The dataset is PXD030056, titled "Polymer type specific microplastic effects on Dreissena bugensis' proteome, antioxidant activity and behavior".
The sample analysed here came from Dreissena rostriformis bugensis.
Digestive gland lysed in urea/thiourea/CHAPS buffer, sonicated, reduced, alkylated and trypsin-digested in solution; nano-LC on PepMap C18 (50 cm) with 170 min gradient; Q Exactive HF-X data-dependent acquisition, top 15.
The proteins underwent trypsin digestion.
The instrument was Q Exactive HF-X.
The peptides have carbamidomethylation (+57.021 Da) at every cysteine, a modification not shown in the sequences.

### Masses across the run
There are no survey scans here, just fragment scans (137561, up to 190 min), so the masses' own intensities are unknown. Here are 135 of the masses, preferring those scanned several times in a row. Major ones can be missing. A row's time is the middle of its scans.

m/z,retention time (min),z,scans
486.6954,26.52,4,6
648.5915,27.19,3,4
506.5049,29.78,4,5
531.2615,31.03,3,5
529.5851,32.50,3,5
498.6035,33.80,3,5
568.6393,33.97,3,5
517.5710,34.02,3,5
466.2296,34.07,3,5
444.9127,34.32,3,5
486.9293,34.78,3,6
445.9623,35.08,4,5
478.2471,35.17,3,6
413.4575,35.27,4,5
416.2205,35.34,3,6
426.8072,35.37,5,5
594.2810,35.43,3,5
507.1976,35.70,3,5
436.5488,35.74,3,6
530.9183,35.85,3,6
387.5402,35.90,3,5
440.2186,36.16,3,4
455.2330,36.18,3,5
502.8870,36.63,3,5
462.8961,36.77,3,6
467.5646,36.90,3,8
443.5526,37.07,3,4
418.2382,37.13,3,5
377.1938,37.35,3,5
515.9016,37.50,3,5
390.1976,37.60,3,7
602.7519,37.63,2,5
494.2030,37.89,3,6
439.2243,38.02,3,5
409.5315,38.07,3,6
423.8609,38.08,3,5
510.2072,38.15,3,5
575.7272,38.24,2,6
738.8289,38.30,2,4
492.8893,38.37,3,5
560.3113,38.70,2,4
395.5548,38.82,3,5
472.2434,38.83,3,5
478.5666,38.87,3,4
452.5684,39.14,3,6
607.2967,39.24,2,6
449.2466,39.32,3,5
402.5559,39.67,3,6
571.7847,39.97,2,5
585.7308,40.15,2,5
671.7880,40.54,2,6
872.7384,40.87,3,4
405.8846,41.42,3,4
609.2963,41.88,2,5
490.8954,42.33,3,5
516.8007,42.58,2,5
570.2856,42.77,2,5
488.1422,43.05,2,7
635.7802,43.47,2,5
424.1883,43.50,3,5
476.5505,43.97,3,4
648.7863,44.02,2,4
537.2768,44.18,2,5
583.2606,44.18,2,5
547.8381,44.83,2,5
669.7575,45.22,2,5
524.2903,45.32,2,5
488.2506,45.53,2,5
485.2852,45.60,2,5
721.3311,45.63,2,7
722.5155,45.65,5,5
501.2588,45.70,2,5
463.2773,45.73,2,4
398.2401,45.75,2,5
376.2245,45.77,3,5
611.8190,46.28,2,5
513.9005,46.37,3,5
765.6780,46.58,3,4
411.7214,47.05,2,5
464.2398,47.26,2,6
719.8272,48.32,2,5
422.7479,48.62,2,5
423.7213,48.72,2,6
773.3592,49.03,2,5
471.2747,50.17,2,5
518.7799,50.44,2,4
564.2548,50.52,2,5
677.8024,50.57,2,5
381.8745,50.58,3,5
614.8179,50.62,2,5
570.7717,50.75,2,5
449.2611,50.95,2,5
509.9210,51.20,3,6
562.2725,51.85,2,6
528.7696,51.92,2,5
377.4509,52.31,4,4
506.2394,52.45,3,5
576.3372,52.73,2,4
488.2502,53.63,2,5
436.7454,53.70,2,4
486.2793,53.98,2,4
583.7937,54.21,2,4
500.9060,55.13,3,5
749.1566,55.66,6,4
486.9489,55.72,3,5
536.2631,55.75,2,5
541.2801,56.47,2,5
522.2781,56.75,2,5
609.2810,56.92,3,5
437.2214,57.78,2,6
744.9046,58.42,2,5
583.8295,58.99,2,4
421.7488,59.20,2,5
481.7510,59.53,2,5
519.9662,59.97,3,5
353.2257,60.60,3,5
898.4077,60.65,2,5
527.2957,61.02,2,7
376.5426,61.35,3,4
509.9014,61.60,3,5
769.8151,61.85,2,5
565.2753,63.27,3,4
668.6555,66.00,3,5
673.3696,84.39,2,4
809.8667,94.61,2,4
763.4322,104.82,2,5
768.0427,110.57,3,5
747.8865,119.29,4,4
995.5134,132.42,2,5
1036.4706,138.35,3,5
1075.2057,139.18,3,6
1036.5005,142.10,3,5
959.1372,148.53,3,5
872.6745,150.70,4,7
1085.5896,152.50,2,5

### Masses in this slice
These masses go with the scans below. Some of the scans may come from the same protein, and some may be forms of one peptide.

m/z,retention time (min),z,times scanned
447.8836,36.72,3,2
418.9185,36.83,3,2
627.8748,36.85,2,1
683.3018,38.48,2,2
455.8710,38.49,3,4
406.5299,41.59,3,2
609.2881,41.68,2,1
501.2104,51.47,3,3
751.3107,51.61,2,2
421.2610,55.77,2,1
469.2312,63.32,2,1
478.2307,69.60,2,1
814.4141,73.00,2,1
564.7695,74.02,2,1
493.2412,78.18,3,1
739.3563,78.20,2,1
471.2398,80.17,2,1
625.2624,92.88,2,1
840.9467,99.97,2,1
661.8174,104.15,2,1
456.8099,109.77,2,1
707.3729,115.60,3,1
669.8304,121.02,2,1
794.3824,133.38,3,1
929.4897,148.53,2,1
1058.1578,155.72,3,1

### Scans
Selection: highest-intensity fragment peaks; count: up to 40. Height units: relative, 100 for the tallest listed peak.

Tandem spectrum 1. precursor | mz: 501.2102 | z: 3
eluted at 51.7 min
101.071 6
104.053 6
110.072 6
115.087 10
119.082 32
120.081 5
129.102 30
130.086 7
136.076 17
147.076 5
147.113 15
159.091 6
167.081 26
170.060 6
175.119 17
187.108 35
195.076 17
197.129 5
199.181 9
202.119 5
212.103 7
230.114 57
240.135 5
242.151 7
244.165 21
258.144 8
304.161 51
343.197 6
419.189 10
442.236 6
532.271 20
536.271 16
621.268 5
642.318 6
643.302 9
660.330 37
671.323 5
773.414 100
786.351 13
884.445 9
Proposed peptide: EMDDSQ(deam)KMPYEK, medium, 75% or another sequence or form, very low, 25%
Protein: HMG box domain-containing protein (DPMN_122294, A0A9D4JQ96, Dreissena polymorpha), if the peptide is right
Peak identities:
y1 +K: 147.113
y4 +PYE: 536.271
y10^2: 621.268
y1-H2O: 129.102
y1-NH3: 130.086
y2-H2O: 258.144
imm(M): 104.053
imm(Y): 136.076

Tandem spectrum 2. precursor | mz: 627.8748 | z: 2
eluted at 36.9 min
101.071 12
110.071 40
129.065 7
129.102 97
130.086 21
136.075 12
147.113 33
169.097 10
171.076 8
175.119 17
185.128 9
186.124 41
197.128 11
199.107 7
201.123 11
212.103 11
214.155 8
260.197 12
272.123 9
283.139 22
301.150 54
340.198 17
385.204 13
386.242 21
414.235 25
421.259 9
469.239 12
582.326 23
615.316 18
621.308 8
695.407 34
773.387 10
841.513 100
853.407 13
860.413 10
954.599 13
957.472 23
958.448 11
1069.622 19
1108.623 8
Proposed peptide: GKDIPNKELLK, high, 99%
Protein: HMG box domain-containing protein (DPMN_122294, A0A9D4JQ96, Dreissena polymorpha)
Peak identities:
y1 +K: 147.113
y2 +L: 260.197
y7: 841.513
y7^2: 421.259
y8 +I: 954.599
y9 +D: 1069.622
b2 +GK: 186.124
b3 +D: 301.150
b4 +I: 414.235
y1-H2O: 129.102
y1-NH3: 130.086
b2-NH3: 169.097
b3-H2O: 283.139
a4: 386.242
internal PN: 212.103
internal PNK: 340.198
internal PNKE: 469.239
internal PNKEL: 582.326
internal PNKELL: 695.407

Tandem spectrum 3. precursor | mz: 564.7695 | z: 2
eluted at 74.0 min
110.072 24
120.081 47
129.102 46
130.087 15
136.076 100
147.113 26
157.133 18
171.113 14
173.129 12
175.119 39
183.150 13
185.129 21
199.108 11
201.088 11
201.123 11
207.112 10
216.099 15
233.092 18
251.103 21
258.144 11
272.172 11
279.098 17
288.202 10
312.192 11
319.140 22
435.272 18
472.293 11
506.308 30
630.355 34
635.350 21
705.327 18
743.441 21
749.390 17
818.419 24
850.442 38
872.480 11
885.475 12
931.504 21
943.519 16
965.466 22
Proposed peptide: YDTNEAFLR, high, 99%
Protein: Alpha-1,4 glucan phosphorylase (DPMN_089197, A0A9D4KVI1, Dreissena polymorpha)
Peak identities:
y1 +R: 175.119
y2 +L: 288.202
y3 +F: 435.272
y4 +A: 506.308
y5 +E: 635.350
y6 +N: 749.390
y7 +T: 850.442
y8 +D: 965.466
b2 +YD: 279.098
a2: 251.103
internal EA: 201.088
internal TN: 216.099
imm(F): 120.081
imm(Y): 136.076

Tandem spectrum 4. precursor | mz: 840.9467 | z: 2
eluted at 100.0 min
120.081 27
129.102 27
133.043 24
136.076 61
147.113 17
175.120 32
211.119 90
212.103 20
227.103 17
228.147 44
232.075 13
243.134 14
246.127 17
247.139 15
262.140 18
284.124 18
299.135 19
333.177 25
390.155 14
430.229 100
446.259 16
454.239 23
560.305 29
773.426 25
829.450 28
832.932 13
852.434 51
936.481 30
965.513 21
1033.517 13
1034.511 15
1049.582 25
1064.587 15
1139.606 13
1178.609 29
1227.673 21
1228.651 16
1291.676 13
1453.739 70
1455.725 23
Proposed peptide: ARPEYVLP(ox)VNFFGR, very low, 30% or another sequence or form, medium, 70%
Protein: Alpha-1,4 glucan phosphorylase (DPMN_089197, A0A9D4KVI1, Dreissena polymorpha), if the peptide is right
Peak identities:
y1 +R: 175.120
y7: 852.434
y8 +L: 965.513
y9 +V: 1064.587
y10 +Y: 1227.673
y12 +PE: 1453.739
b2 +AR: 228.147
b4 +PE: 454.239
b7 +YVL: 829.450
b2-NH3: 211.119
internal PE: 227.103
imm(F): 120.081
imm(Y): 136.076

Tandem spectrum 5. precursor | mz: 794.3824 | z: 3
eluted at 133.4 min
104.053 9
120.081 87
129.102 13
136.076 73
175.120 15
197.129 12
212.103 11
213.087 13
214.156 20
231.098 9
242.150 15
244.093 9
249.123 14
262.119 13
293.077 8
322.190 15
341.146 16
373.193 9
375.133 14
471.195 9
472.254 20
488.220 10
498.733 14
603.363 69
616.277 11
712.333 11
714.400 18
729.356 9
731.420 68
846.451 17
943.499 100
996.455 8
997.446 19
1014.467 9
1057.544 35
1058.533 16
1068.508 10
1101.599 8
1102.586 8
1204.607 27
Proposed peptide: no peptide assigned

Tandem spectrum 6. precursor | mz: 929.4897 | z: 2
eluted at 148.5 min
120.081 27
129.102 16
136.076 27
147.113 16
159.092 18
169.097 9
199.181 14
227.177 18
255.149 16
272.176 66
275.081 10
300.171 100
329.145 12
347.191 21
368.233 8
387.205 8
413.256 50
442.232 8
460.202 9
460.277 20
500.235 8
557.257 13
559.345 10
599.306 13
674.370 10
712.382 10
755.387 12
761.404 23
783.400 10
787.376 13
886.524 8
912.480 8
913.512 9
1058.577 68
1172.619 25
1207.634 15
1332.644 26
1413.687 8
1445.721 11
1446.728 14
Proposed peptide: WLLLCNPSLSDVIAEK, high, 99%
Protein: Alpha-1,4 glucan phosphorylase (DPMN_089197, A0A9D4KVI1, Dreissena polymorpha)
Peak identities:
y1 +K: 147.113
y3 +AE: 347.191
y4 +I: 460.277
y5 +V: 559.345
y6 +D: 674.370
y7 +S: 761.404
y10 +PSL: 1058.577
y11 +N: 1172.619
y12 +C: 1332.644
y13 +L: 1445.721
b2 +WL: 300.171
b3 +L: 413.256
y1-H2O: 129.102
a2: 272.176
internal LL-CO: 199.181
internal LL: 227.177
internal CN: 275.081
internal LLC: 387.205
internal PSLSD: 500.235
internal PSLSDV: 599.306
imm(W): 159.092
y13 isotope: 1446.728

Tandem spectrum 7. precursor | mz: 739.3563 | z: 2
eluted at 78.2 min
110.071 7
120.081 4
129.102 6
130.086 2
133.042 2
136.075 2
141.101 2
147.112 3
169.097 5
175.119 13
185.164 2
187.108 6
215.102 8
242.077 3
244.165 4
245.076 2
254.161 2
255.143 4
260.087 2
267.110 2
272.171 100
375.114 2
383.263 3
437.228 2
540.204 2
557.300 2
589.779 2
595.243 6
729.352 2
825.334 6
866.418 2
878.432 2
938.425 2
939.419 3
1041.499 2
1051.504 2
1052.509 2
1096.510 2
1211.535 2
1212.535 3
Proposed peptide: IWHYTGAMLEEK, fairly high, 90%
Protein: Translation initiation factor beta propellor-like domain-containing protein (DPMN_134651, A0A9D4JG06, Dreissena polymorpha)
Peak identities:
y1 +K: 147.112
y8: 878.432
y9 +Y: 1041.499
y10^2 +H: 589.779
b3 +IWH: 437.228
y1-H2O: 129.102
y1-NH3: 130.086
a2: 272.171
imm(H): 110.071
imm(Y): 136.075

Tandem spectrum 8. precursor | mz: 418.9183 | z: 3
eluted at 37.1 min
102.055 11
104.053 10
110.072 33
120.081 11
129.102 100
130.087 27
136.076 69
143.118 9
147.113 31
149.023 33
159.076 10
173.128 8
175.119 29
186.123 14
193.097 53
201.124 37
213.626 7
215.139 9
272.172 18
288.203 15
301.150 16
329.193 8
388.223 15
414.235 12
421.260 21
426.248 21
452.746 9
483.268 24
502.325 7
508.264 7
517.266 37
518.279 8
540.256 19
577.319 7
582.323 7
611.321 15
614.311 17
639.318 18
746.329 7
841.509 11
Same neutral mass as scan 2, at another charge and at about the same time. Shared peaks include scan 2's b2, b3, b4, y1, y7 and y7^2.
Proposed peptide: GKDIPNKELLK, high, 99%
Protein: HMG box domain-containing protein (DPMN_122294, A0A9D4JQ96, Dreissena polymorpha)
Peak identities:
y1 +K: 147.113
y4 +ELL: 502.325
y7 +PNK: 841.509
y7^2: 421.260
b2 +GK: 186.123
b3 +D: 301.150
b4 +I: 414.235
y1-H2O: 129.102
y1-NH3: 130.087
imm(E): 102.055
Probably co-isolated: GRDGPGVMGPGPR, charge 3, m/z 418.21; its peaks: y1 175.119, y2 272.172, y3 329.193, y4 426.248, y5 483.268, b6 540.256, y6 614.311, b7 639.318

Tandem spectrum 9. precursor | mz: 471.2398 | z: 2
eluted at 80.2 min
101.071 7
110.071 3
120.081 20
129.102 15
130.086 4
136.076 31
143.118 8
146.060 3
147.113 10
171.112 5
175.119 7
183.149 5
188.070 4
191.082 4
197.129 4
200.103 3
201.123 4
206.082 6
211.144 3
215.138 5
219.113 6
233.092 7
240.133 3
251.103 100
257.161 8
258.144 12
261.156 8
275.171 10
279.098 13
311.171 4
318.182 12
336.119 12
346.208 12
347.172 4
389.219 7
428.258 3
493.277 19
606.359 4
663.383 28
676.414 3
Proposed peptide: DYGIFAQK, high, 99%
Protein: Alpha-1,4 glucan phosphorylase (DPMN_089197, A0A9D4KVI1, Dreissena polymorpha)
Peak identities:
y1 +K: 147.113
y2 +Q: 275.171
y3 +A: 346.208
y4 +F: 493.277
y5 +I: 606.359
y6 +G: 663.383
b2 +DY: 279.098
b3 +G: 336.119
y1-H2O: 129.102
y1-NH3: 130.086
y2-H2O: 257.161
y2-NH3: 258.144
a2: 251.103
internal GI-CO: 143.118
internal GI: 171.112
internal AQ: 200.103
internal FA: 219.113
internal GIF: 318.182
internal FAQ: 347.172
internal GIFA: 389.219
imm(Q): 101.071
imm(F): 120.081
imm(Y): 136.076

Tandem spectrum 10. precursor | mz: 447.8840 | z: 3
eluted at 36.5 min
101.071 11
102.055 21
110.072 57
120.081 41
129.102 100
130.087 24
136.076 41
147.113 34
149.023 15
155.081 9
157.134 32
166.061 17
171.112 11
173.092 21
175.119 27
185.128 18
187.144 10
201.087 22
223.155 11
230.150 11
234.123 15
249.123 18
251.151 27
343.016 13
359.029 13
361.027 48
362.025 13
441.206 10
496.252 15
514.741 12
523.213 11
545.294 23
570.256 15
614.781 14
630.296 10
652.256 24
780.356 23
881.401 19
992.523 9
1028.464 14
Proposed peptide: IAEFTKECSEK, high, 99%
Protein: HMG box domain-containing protein (DPMN_122294, A0A9D4JQ96, Dreissena polymorpha)
Peak identities:
y1 +K: 147.113
y4 +CSE: 523.213
y5 +E: 652.256
y6 +K: 780.356
y7 +T: 881.401
y7^2: 441.206
y8 +F: 1028.464
y8^2: 514.741
y10^2 +AE: 614.781
b2 +IA: 185.128
y1-H2O: 129.102
y1-NH3: 130.087
y3-H2O^2: 173.092
y9-H2O^2: 570.256
a2: 157.134
imm(E): 102.055
imm(F): 120.081

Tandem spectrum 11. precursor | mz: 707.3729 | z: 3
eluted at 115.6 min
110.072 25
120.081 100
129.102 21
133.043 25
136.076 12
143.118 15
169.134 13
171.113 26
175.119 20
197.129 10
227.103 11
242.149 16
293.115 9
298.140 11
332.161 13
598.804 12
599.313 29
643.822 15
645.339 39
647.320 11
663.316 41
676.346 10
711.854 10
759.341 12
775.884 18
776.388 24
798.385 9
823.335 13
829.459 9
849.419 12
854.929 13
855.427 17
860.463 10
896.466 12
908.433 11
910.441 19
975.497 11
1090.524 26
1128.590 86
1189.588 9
Proposed peptide: VAIQLNDTHPAMAIPELMR, fairly high, 90%
Protein: Alpha-1,4 glucan phosphorylase (DPMN_089197, A0A9D4KVI1, Dreissena polymorpha)
Peak identities:
y1 +R: 175.119
y5: 645.339
y7 +AI: 829.459
y10 +PAM: 1128.590
y14^2: 798.385
y15^2 +L: 854.929
y17^2 +IQ: 975.497
b2 +VA: 171.113
y16-NH3^2: 910.441
a2: 143.118
imm(H): 110.072
y15^2 isotope: 855.427

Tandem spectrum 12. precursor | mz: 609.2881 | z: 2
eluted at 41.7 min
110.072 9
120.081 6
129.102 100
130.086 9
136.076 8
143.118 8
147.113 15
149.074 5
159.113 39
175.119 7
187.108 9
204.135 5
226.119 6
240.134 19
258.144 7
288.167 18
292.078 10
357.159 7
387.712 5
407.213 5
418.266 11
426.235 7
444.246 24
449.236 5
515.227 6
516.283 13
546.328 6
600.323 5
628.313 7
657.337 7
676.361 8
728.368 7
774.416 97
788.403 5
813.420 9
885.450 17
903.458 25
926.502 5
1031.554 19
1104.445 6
Proposed peptide: MCLHNIASSGK, fairly high, 90%
Protein: Alpha-1,4 glucan phosphorylase (DPMN_089197, A0A9D4KVI1, Dreissena polymorpha)
Peak identities:
y1 +K: 147.113
y2 +G: 204.135
y5 +ASS: 449.236
y7 +NI: 676.361
y8 +H: 813.420
y8^2: 407.213
y9 +L: 926.502
b2 +MC: 292.078
y1-H2O: 129.102
y1-NH3: 130.086
y2-NH3: 187.108
imm(H): 110.072

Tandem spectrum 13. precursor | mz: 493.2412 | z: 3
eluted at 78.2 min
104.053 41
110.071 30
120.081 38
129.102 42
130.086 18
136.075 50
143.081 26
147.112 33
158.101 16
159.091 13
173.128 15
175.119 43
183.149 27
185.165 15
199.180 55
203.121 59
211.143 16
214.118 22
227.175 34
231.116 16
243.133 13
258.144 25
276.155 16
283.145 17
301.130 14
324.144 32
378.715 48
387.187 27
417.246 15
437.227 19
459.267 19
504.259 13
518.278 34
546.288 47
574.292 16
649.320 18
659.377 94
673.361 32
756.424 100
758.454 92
Proposed peptide: IWHYTGAMLEEK, fairly high, 90%
Protein: Translation initiation factor beta propellor-like domain-containing protein (DPMN_134651, A0A9D4JG06, Dreissena polymorpha)
Peak identities:
y1 +K: 147.112
y2 +E: 276.155
y4 +LE: 518.278
y5 +M: 649.320
b3 +IWH: 437.227
y1-H2O: 129.102
y1-NH3: 130.086
y2-H2O: 258.144
y3-H2O: 387.187
imm(M): 104.053
imm(H): 110.071
imm(Y): 136.075
imm(W): 159.091

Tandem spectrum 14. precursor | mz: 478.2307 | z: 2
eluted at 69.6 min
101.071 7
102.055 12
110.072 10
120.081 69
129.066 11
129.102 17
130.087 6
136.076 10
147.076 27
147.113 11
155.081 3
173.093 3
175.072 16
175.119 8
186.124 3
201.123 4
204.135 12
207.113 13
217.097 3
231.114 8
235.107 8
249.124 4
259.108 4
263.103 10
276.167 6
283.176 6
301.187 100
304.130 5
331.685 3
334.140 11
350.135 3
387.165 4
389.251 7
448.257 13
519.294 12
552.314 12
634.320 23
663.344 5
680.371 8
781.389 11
Proposed peptide: SSFDAFPGK, high, 99%
Protein: Alpha-1,4 glucan phosphorylase (DPMN_089197, A0A9D4KVI1, Dreissena polymorpha)
Peak identities:
y1 +K: 147.113
y2 +G: 204.135
y3 +P: 301.187
y4 +F: 448.257
y5 +A: 519.294
y6 +D: 634.320
y7 +F: 781.389
b2 +SS: 175.072
y1-H2O: 129.102
y1-NH3: 130.087
y2-H2O: 186.124
y3-H2O: 283.176
b3-H2O: 304.130
a2: 147.076
internal PG: 155.081
internal SF-CO: 207.113
internal SF-H2O: 217.097
internal SF: 235.107
internal FD: 263.103
internal FDA: 334.140
internal SFD: 350.135
imm(F): 120.081

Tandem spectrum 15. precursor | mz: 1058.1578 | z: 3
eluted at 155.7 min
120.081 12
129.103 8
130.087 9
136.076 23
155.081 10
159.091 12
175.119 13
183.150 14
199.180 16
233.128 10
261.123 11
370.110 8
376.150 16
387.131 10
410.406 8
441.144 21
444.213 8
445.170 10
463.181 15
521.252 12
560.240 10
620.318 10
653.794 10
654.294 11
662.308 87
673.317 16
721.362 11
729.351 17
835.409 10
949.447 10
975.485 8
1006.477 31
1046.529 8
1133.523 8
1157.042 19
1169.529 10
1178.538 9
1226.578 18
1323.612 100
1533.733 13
Proposed peptide: WVDTQVVFAMPYDSPIPGYGNNTVNTMR, fairly high, 90%
Protein: Alpha-1,4 glucan phosphorylase (DPMN_089197, A0A9D4KVI1, Dreissena polymorpha)
Peak identities:
y1 +R: 175.119
y4 +NTM: 521.252
y5 +V: 620.318
y6 +T: 721.362
y7 +N: 835.409
y8 +N: 949.447
y9 +G: 1006.477
y10 +Y: 1169.529
y11 +G: 1226.578
y12 +P: 1323.612
y12^2: 662.308
y14 +PI: 1533.733
b6: 729.351
b8 +VF: 975.485
b9 +A: 1046.529
y12-NH3^2: 653.794
internal PG: 155.081
internal PY-CO: 233.128
internal PY: 261.123
internal PYD: 376.150
internal PYDS: 463.181
internal PYDSPI: 673.317
imm(F): 120.081
imm(Y): 136.076
imm(W): 159.091
y12-NH3^2 isotope: 654.294

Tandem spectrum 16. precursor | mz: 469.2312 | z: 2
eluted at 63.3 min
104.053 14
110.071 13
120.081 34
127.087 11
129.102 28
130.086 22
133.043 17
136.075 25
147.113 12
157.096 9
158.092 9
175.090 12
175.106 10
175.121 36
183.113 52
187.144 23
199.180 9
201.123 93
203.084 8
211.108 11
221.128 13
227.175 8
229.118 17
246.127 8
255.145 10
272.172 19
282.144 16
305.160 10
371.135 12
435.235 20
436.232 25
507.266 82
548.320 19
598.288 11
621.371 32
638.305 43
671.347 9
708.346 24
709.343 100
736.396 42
Proposed peptide: EVAMANFR, high, 99%
Protein: HMG box domain-containing protein (DPMN_122294, A0A9D4JQ96, Dreissena polymorpha)
Peak identities:
y1 +R: 175.121
y3 +NF: 436.232
y4 +A: 507.266
y5 +M: 638.305
y6 +A: 709.343
b2 +EV: 229.118
y1-NH3: 158.092
y2-NH3: 305.160
b2-H2O: 211.108
b3-H2O: 282.144
a2: 201.123
internal AM-CO: 175.090
internal AM: 203.084
imm(M): 104.053
imm(F): 120.081

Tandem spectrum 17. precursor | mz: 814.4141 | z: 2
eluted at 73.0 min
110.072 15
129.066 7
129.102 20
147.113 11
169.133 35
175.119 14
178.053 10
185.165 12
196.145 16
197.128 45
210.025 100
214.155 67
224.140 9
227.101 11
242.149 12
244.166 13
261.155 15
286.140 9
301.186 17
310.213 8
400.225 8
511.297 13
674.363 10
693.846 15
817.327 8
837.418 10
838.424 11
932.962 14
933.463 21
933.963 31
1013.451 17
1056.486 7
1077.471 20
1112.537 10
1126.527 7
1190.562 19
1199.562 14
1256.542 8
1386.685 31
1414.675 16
Proposed peptide: QIPVICNEYHINK, high, 99%
Protein: NADH dehydrogenase [ubiquinone] 1 alpha subcomplex subunit 6 (DPMN_025047, A0A9D4LQA8, Dreissena polymorpha)
Peak identities:
y1 +K: 147.113
y2 +N: 261.155
y4 +HI: 511.297
y5 +Y: 674.363
y8 +CNE: 1077.471
y9 +I: 1190.562
y11 +PV: 1386.685
y11^2: 693.846
b2 +QI: 242.149
y1-H2O: 129.102
b2-H2O: 224.140
a2: 214.155
internal IPV: 310.213
imm(H): 110.072

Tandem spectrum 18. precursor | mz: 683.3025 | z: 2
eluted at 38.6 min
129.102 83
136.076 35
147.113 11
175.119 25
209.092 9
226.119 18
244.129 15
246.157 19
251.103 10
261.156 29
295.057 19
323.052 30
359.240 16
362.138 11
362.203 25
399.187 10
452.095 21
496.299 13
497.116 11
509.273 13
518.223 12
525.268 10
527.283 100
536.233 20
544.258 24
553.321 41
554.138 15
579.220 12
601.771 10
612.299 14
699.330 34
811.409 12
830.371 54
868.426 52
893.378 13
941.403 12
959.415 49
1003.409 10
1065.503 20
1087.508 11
Proposed peptide: YDKEMSSYTGGK, high, 99%
Protein: HMG box domain-containing protein (DPMN_122294, A0A9D4JQ96, Dreissena polymorpha)
Peak identities:
y1 +K: 147.113
y3 +GG: 261.156
y4 +T: 362.203
y5 +Y: 525.268
y6 +S: 612.299
y7 +S: 699.330
y8 +M: 830.371
y9 +E: 959.415
y10 +K: 1087.508
y10^2: 544.258
y11^2 +D: 601.771
b4: 536.233
y1-H2O: 129.102
y3-NH3: 244.129
y9-H2O: 941.403
b4-H2O: 518.223
a2: 251.103
imm(Y): 136.076

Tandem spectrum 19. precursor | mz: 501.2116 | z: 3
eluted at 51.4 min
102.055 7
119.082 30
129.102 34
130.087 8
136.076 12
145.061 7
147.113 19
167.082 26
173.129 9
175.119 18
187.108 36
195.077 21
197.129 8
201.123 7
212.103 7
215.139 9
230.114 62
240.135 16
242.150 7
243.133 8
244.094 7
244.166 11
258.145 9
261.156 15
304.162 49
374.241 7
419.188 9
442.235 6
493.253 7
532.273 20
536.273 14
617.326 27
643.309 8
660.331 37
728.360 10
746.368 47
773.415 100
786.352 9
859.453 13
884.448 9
Proposed peptide: EMDDSQ(deam)KMPYEK, low, 45% or EMDDSQKMPYEK as its M+1 isotope, very low, 5% or another sequence or form, low, 50%
Protein: HMG box domain-containing protein (DPMN_122294, A0A9D4JQ96, Dreissena polymorpha), if the peptide is right
Peak identities under the best match:
y1 +K: 147.113
y4 +PYE: 536.273
y1-H2O: 129.102
y1-NH3: 130.087
y2-H2O: 258.145
a1: 102.055
imm(Y): 136.076

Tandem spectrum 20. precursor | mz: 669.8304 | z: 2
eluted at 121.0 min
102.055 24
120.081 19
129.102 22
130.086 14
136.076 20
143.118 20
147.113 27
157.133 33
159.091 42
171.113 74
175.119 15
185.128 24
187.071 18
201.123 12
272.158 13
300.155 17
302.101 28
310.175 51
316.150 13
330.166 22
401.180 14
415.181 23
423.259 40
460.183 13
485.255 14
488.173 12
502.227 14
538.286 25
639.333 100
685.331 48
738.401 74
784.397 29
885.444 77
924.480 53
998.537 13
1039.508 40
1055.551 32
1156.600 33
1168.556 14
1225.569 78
Proposed peptide: IGEDWVTDLYK, high, 99%
Protein: a variant or close relative of Alpha-1,4 glucan phosphorylase (DPMN_089197, A0A9D4KVI1, Dreissena polymorpha)
Peak identities:
y1 +K: 147.113
y2 +Y: 310.175
y3 +L: 423.259
y4 +D: 538.286
y5 +T: 639.333
y6 +V: 738.401
y7 +W: 924.480
y8 +D: 1039.508
y9 +E: 1168.556
y10 +G: 1225.569
b2 +IG: 171.113
b3 +E: 300.155
b4 +D: 415.181
y1-H2O: 129.102
y1-NH3: 130.086
a2: 143.118
a3: 272.158
internal GE: 187.071
internal VT: 201.123
internal VTD: 316.150
internal TDL: 330.166
internal DWV: 401.180
internal GEDW: 488.173
internal DWVT: 502.227
imm(E): 102.055
imm(Y): 136.076
imm(W): 159.091

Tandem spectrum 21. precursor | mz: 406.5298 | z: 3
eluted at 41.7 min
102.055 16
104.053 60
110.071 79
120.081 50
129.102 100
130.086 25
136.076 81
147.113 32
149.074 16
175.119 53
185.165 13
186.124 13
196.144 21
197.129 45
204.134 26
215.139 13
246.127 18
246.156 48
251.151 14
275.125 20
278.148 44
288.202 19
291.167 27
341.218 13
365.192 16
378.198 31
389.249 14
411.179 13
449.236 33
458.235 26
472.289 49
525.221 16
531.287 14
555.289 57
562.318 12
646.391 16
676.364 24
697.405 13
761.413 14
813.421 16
Same neutral mass as scan 12, at another charge and at about the same time. Recurring here: that scan's y1, y2, y5, y7 and y8.
Proposed peptide: MCLHNIASSGK, high, 99%
Protein: Alpha-1,4 glucan phosphorylase (DPMN_089197, A0A9D4KVI1, Dreissena polymorpha)
Peak identities:
y1 +K: 147.113
y2 +G: 204.134
y3 +S: 291.167
y4 +S: 378.198
y5 +A: 449.236
y6 +I: 562.318
y7 +N: 676.364
y8 +H: 813.421
y1-H2O: 129.102
y1-NH3: 130.086
y2-H2O: 186.124
internal LHN: 365.192
internal CLH: 411.179
internal CLHN: 525.221
imm(M): 104.053
imm(H): 110.071

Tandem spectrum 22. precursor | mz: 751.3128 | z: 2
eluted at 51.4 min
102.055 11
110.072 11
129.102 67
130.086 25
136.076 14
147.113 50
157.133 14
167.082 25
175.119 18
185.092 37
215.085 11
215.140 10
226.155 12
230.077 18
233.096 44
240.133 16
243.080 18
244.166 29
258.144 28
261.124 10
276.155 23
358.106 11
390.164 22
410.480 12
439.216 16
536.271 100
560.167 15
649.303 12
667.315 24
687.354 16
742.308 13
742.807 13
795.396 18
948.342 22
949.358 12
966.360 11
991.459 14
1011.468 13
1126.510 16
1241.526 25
Proposed peptide: EMDDSQ(deam)KMPYEK, high, 98%
Protein: HMG box domain-containing protein (DPMN_122294, A0A9D4JQ96, Dreissena polymorpha)
Peak identities:
y1 +K: 147.113
y2 +E: 276.155
y3 +Y: 439.216
y4 +P: 536.271
y5 +M: 667.315
y6 +K: 795.396
y8 +SQ(deam): 1011.468
y9 +D: 1126.510
y10 +D: 1241.526
b8: 966.360
y1-H2O: 129.102
y1-NH3: 130.086
y2-H2O: 258.144
y5-H2O: 649.303
b2-H2O: 243.080
b3-H2O: 358.106
b5-H2O: 560.167
b8-H2O: 948.342
a1: 102.055
a2: 233.096
precursor-H2O^2: 742.308
precursor-NH3^2: 742.807
internal PY: 261.124
internal PYE: 390.164
imm(Y): 136.076

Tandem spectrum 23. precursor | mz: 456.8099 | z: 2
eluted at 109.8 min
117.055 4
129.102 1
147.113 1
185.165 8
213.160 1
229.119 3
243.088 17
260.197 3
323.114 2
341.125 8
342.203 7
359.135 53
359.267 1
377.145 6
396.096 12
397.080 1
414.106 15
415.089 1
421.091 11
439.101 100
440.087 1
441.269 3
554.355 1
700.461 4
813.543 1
Proposed peptide: VIDILVIK, fairly high, 90%
Protein: NADH dehydrogenase [ubiquinone] 1 alpha subcomplex subunit 6 (DPMN_025047, A0A9D4LQA8, Dreissena polymorpha)
Peak identities:
y1 +K: 147.113
y2 +I: 260.197
y3 +V: 359.267
y6 +DIL: 700.461
y7 +I: 813.543
b2 +VI: 213.160
b4 +DI: 441.269
b5 +L: 554.355
y1-H2O: 129.102
a2: 185.165

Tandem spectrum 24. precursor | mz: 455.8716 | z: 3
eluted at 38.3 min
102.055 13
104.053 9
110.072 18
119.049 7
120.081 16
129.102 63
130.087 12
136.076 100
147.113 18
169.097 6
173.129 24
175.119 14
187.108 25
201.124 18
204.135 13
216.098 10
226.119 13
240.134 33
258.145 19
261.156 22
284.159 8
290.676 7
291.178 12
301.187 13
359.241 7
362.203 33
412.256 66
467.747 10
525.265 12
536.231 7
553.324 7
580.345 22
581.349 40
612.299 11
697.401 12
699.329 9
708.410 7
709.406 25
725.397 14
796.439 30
The same neutral mass as scan 18, in a different charge state and at about the same time. Recurring here: that scan's b4, y1, y3, y4, y5, y6 and y7.
Proposed peptide: YDKEMSSYTGGK, high, 99%
Protein: HMG box domain-containing protein (DPMN_122294, A0A9D4JQ96, Dreissena polymorpha)
Peak identities:
y1 +K: 147.113
y2 +G: 204.135
y3 +G: 261.156
y4 +T: 362.203
y5 +Y: 525.265
y6 +S: 612.299
y7 +S: 699.329
b4: 536.231
y1-H2O: 129.102
y1-NH3: 130.087
y2-NH3: 187.108
internal TGG: 216.098
imm(E): 102.055
imm(M): 104.053
imm(Y): 136.076

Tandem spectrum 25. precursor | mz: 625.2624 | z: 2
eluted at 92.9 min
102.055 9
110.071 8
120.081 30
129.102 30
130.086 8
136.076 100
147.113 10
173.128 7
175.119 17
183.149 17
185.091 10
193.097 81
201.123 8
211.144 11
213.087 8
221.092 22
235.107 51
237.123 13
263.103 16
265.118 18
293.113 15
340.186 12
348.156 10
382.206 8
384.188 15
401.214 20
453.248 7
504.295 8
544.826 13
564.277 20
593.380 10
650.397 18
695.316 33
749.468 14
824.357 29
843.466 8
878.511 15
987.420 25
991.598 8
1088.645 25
Proposed peptide: unknown

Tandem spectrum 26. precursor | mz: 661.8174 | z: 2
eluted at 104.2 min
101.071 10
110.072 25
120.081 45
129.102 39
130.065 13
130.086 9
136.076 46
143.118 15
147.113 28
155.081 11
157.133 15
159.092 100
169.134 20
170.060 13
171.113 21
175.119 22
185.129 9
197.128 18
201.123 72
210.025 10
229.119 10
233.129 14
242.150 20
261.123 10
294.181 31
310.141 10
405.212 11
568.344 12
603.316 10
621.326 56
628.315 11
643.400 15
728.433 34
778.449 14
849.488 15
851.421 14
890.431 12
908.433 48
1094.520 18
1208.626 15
Proposed peptide: DIWGTEPTEFK, high, 99%
Protein: Alpha-1,4 glucan phosphorylase (DPMN_089197, A0A9D4KVI1, Dreissena polymorpha)
Peak identities:
y1 +K: 147.113
y2 +F: 294.181
y5 +PTE: 621.326
y7 +TE: 851.421
y8 +G: 908.433
y9 +W: 1094.520
b2 +DI: 229.119
y1-H2O: 129.102
y1-NH3: 130.086
y3-H2O: 405.212
y5-H2O: 603.316
y8-H2O: 890.431
a2: 201.123
imm(F): 120.081
imm(W): 159.092

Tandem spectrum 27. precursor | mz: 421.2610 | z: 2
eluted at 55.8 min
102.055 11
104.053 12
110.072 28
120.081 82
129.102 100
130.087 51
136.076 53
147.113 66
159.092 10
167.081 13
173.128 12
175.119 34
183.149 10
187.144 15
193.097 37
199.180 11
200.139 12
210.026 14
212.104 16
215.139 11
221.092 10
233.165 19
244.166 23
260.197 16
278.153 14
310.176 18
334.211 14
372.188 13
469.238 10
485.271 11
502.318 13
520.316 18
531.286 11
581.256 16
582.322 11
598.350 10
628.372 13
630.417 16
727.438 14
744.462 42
Proposed peptide: PNKELLK, high, 99%
Protein: HMG box domain-containing protein (DPMN_122294, A0A9D4JQ96, Dreissena polymorpha)
Peak identities:
y1 +K: 147.113
y2 +L: 260.197
y4 +EL: 502.318
y5 +K: 630.417
y6 +N: 744.462
b2 +PN: 212.104
b4 +KE: 469.238
b5 +L: 582.322
y1-H2O: 129.102
y1-NH3: 130.087
y6-NH3: 727.438
internal NKE: 372.188
internal NKEL: 485.271
imm(E): 102.055

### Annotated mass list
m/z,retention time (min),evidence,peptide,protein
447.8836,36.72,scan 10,IAEFTKECSEK,HMG box domain-containing protein (A0A9D4JQ96)
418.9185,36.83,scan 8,GKDIPNKELLK,HMG box domain-containing protein (A0A9D4JQ96)
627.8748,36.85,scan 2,GKDIPNKELLK,HMG box domain-containing protein (A0A9D4JQ96)
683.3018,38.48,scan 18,YDKEMSSYTGGK,HMG box domain-containing protein (A0A9D4JQ96)
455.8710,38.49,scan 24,YDKEMSSYTGGK,HMG box domain-containing protein (A0A9D4JQ96)
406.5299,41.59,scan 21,MCLHNIASSGK,"Alpha-1,4 glucan phosphorylase (A0A9D4KVI1)"
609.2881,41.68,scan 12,MCLHNIASSGK,"Alpha-1,4 glucan phosphorylase (A0A9D4KVI1)"
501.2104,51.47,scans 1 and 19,EMDDSQ(deam)KMPYEK (uncertain),"HMG box domain-containing protein (A0A9D4JQ96), if the peptide is right"
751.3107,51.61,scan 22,EMDDSQ(deam)KMPYEK,HMG box domain-containing protein (A0A9D4JQ96)
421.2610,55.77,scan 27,PNKELLK,HMG box domain-containing protein (A0A9D4JQ96)
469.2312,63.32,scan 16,EVAMANFR,HMG box domain-containing protein (A0A9D4JQ96)
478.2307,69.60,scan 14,SSFDAFPGK,"Alpha-1,4 glucan phosphorylase (A0A9D4KVI1)"
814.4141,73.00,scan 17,QIPVICNEYHINK,NADH dehydrogenase [ubiquinone] 1 alpha subcomplex subunit 6 (A0A9D4LQA8)
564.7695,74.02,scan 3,YDTNEAFLR,"Alpha-1,4 glucan phosphorylase (A0A9D4KVI1)"
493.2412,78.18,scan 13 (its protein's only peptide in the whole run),IWHYTGAMLEEK,Translation initiation factor beta propellor-like domain-containing protein (A0A9D4JG06) (rests on one peptide)
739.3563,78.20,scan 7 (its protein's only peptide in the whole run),IWHYTGAMLEEK,Translation initiation factor beta propellor-like domain-containing protein (A0A9D4JG06) (rests on one peptide)
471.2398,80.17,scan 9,DYGIFAQK,"Alpha-1,4 glucan phosphorylase (A0A9D4KVI1)"
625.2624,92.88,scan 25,no label,-
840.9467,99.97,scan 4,ARPEYVLP(ox)VNFFGR (only a guess),"Alpha-1,4 glucan phosphorylase (A0A9D4KVI1), if the peptide is right"
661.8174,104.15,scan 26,DIWGTEPTEFK,"Alpha-1,4 glucan phosphorylase (A0A9D4KVI1)"
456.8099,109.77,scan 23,VIDILVIK,NADH dehydrogenase [ubiquinone] 1 alpha subcomplex subunit 6 (A0A9D4LQA8)
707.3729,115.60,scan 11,VAIQLNDTHPAMAIPELMR,"Alpha-1,4 glucan phosphorylase (A0A9D4KVI1)"
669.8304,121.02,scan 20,IGEDWVTDLYK,"a variant or close relative of Alpha-1,4 glucan phosphorylase (A0A9D4KVI1)"
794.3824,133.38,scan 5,no label,-
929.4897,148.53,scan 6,WLLLCNPSLSDVIAEK,"Alpha-1,4 glucan phosphorylase (A0A9D4KVI1)"
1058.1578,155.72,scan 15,WVDTQVVFAMPYDSPIPGYGNNTVNTMR,"Alpha-1,4 glucan phosphorylase (A0A9D4KVI1)"

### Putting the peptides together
- Scans 2, 8, 10, 16, 18, 22, 24 and 27: 6 peptides of HMG box domain-containing protein (DPMN_122294, A0A9D4JQ96, Dreissena polymorpha). These scans cover residues 49-59, 82-93, 123-133, 141-152 and 162-169 of its 198 residues. Scans 1 and 19 may belong here too.
- Scans 3, 6, 9, 11, 12, 14, 15, 20, 21 and 26: 9 peptides of Alpha-1,4 glucan phosphorylase (DPMN_089197, A0A9D4KVI1, Dreissena polymorpha) or of its close relatives. Scan 4 may belong here too.
- Scans 17 and 23: 2 peptides of NADH dehydrogenase [ubiquinone] 1 alpha subcomplex subunit 6 (DPMN_025047, A0A9D4LQA8, Dreissena polymorpha). These scans cover residues 38-50 and 74-81 of its 124 residues.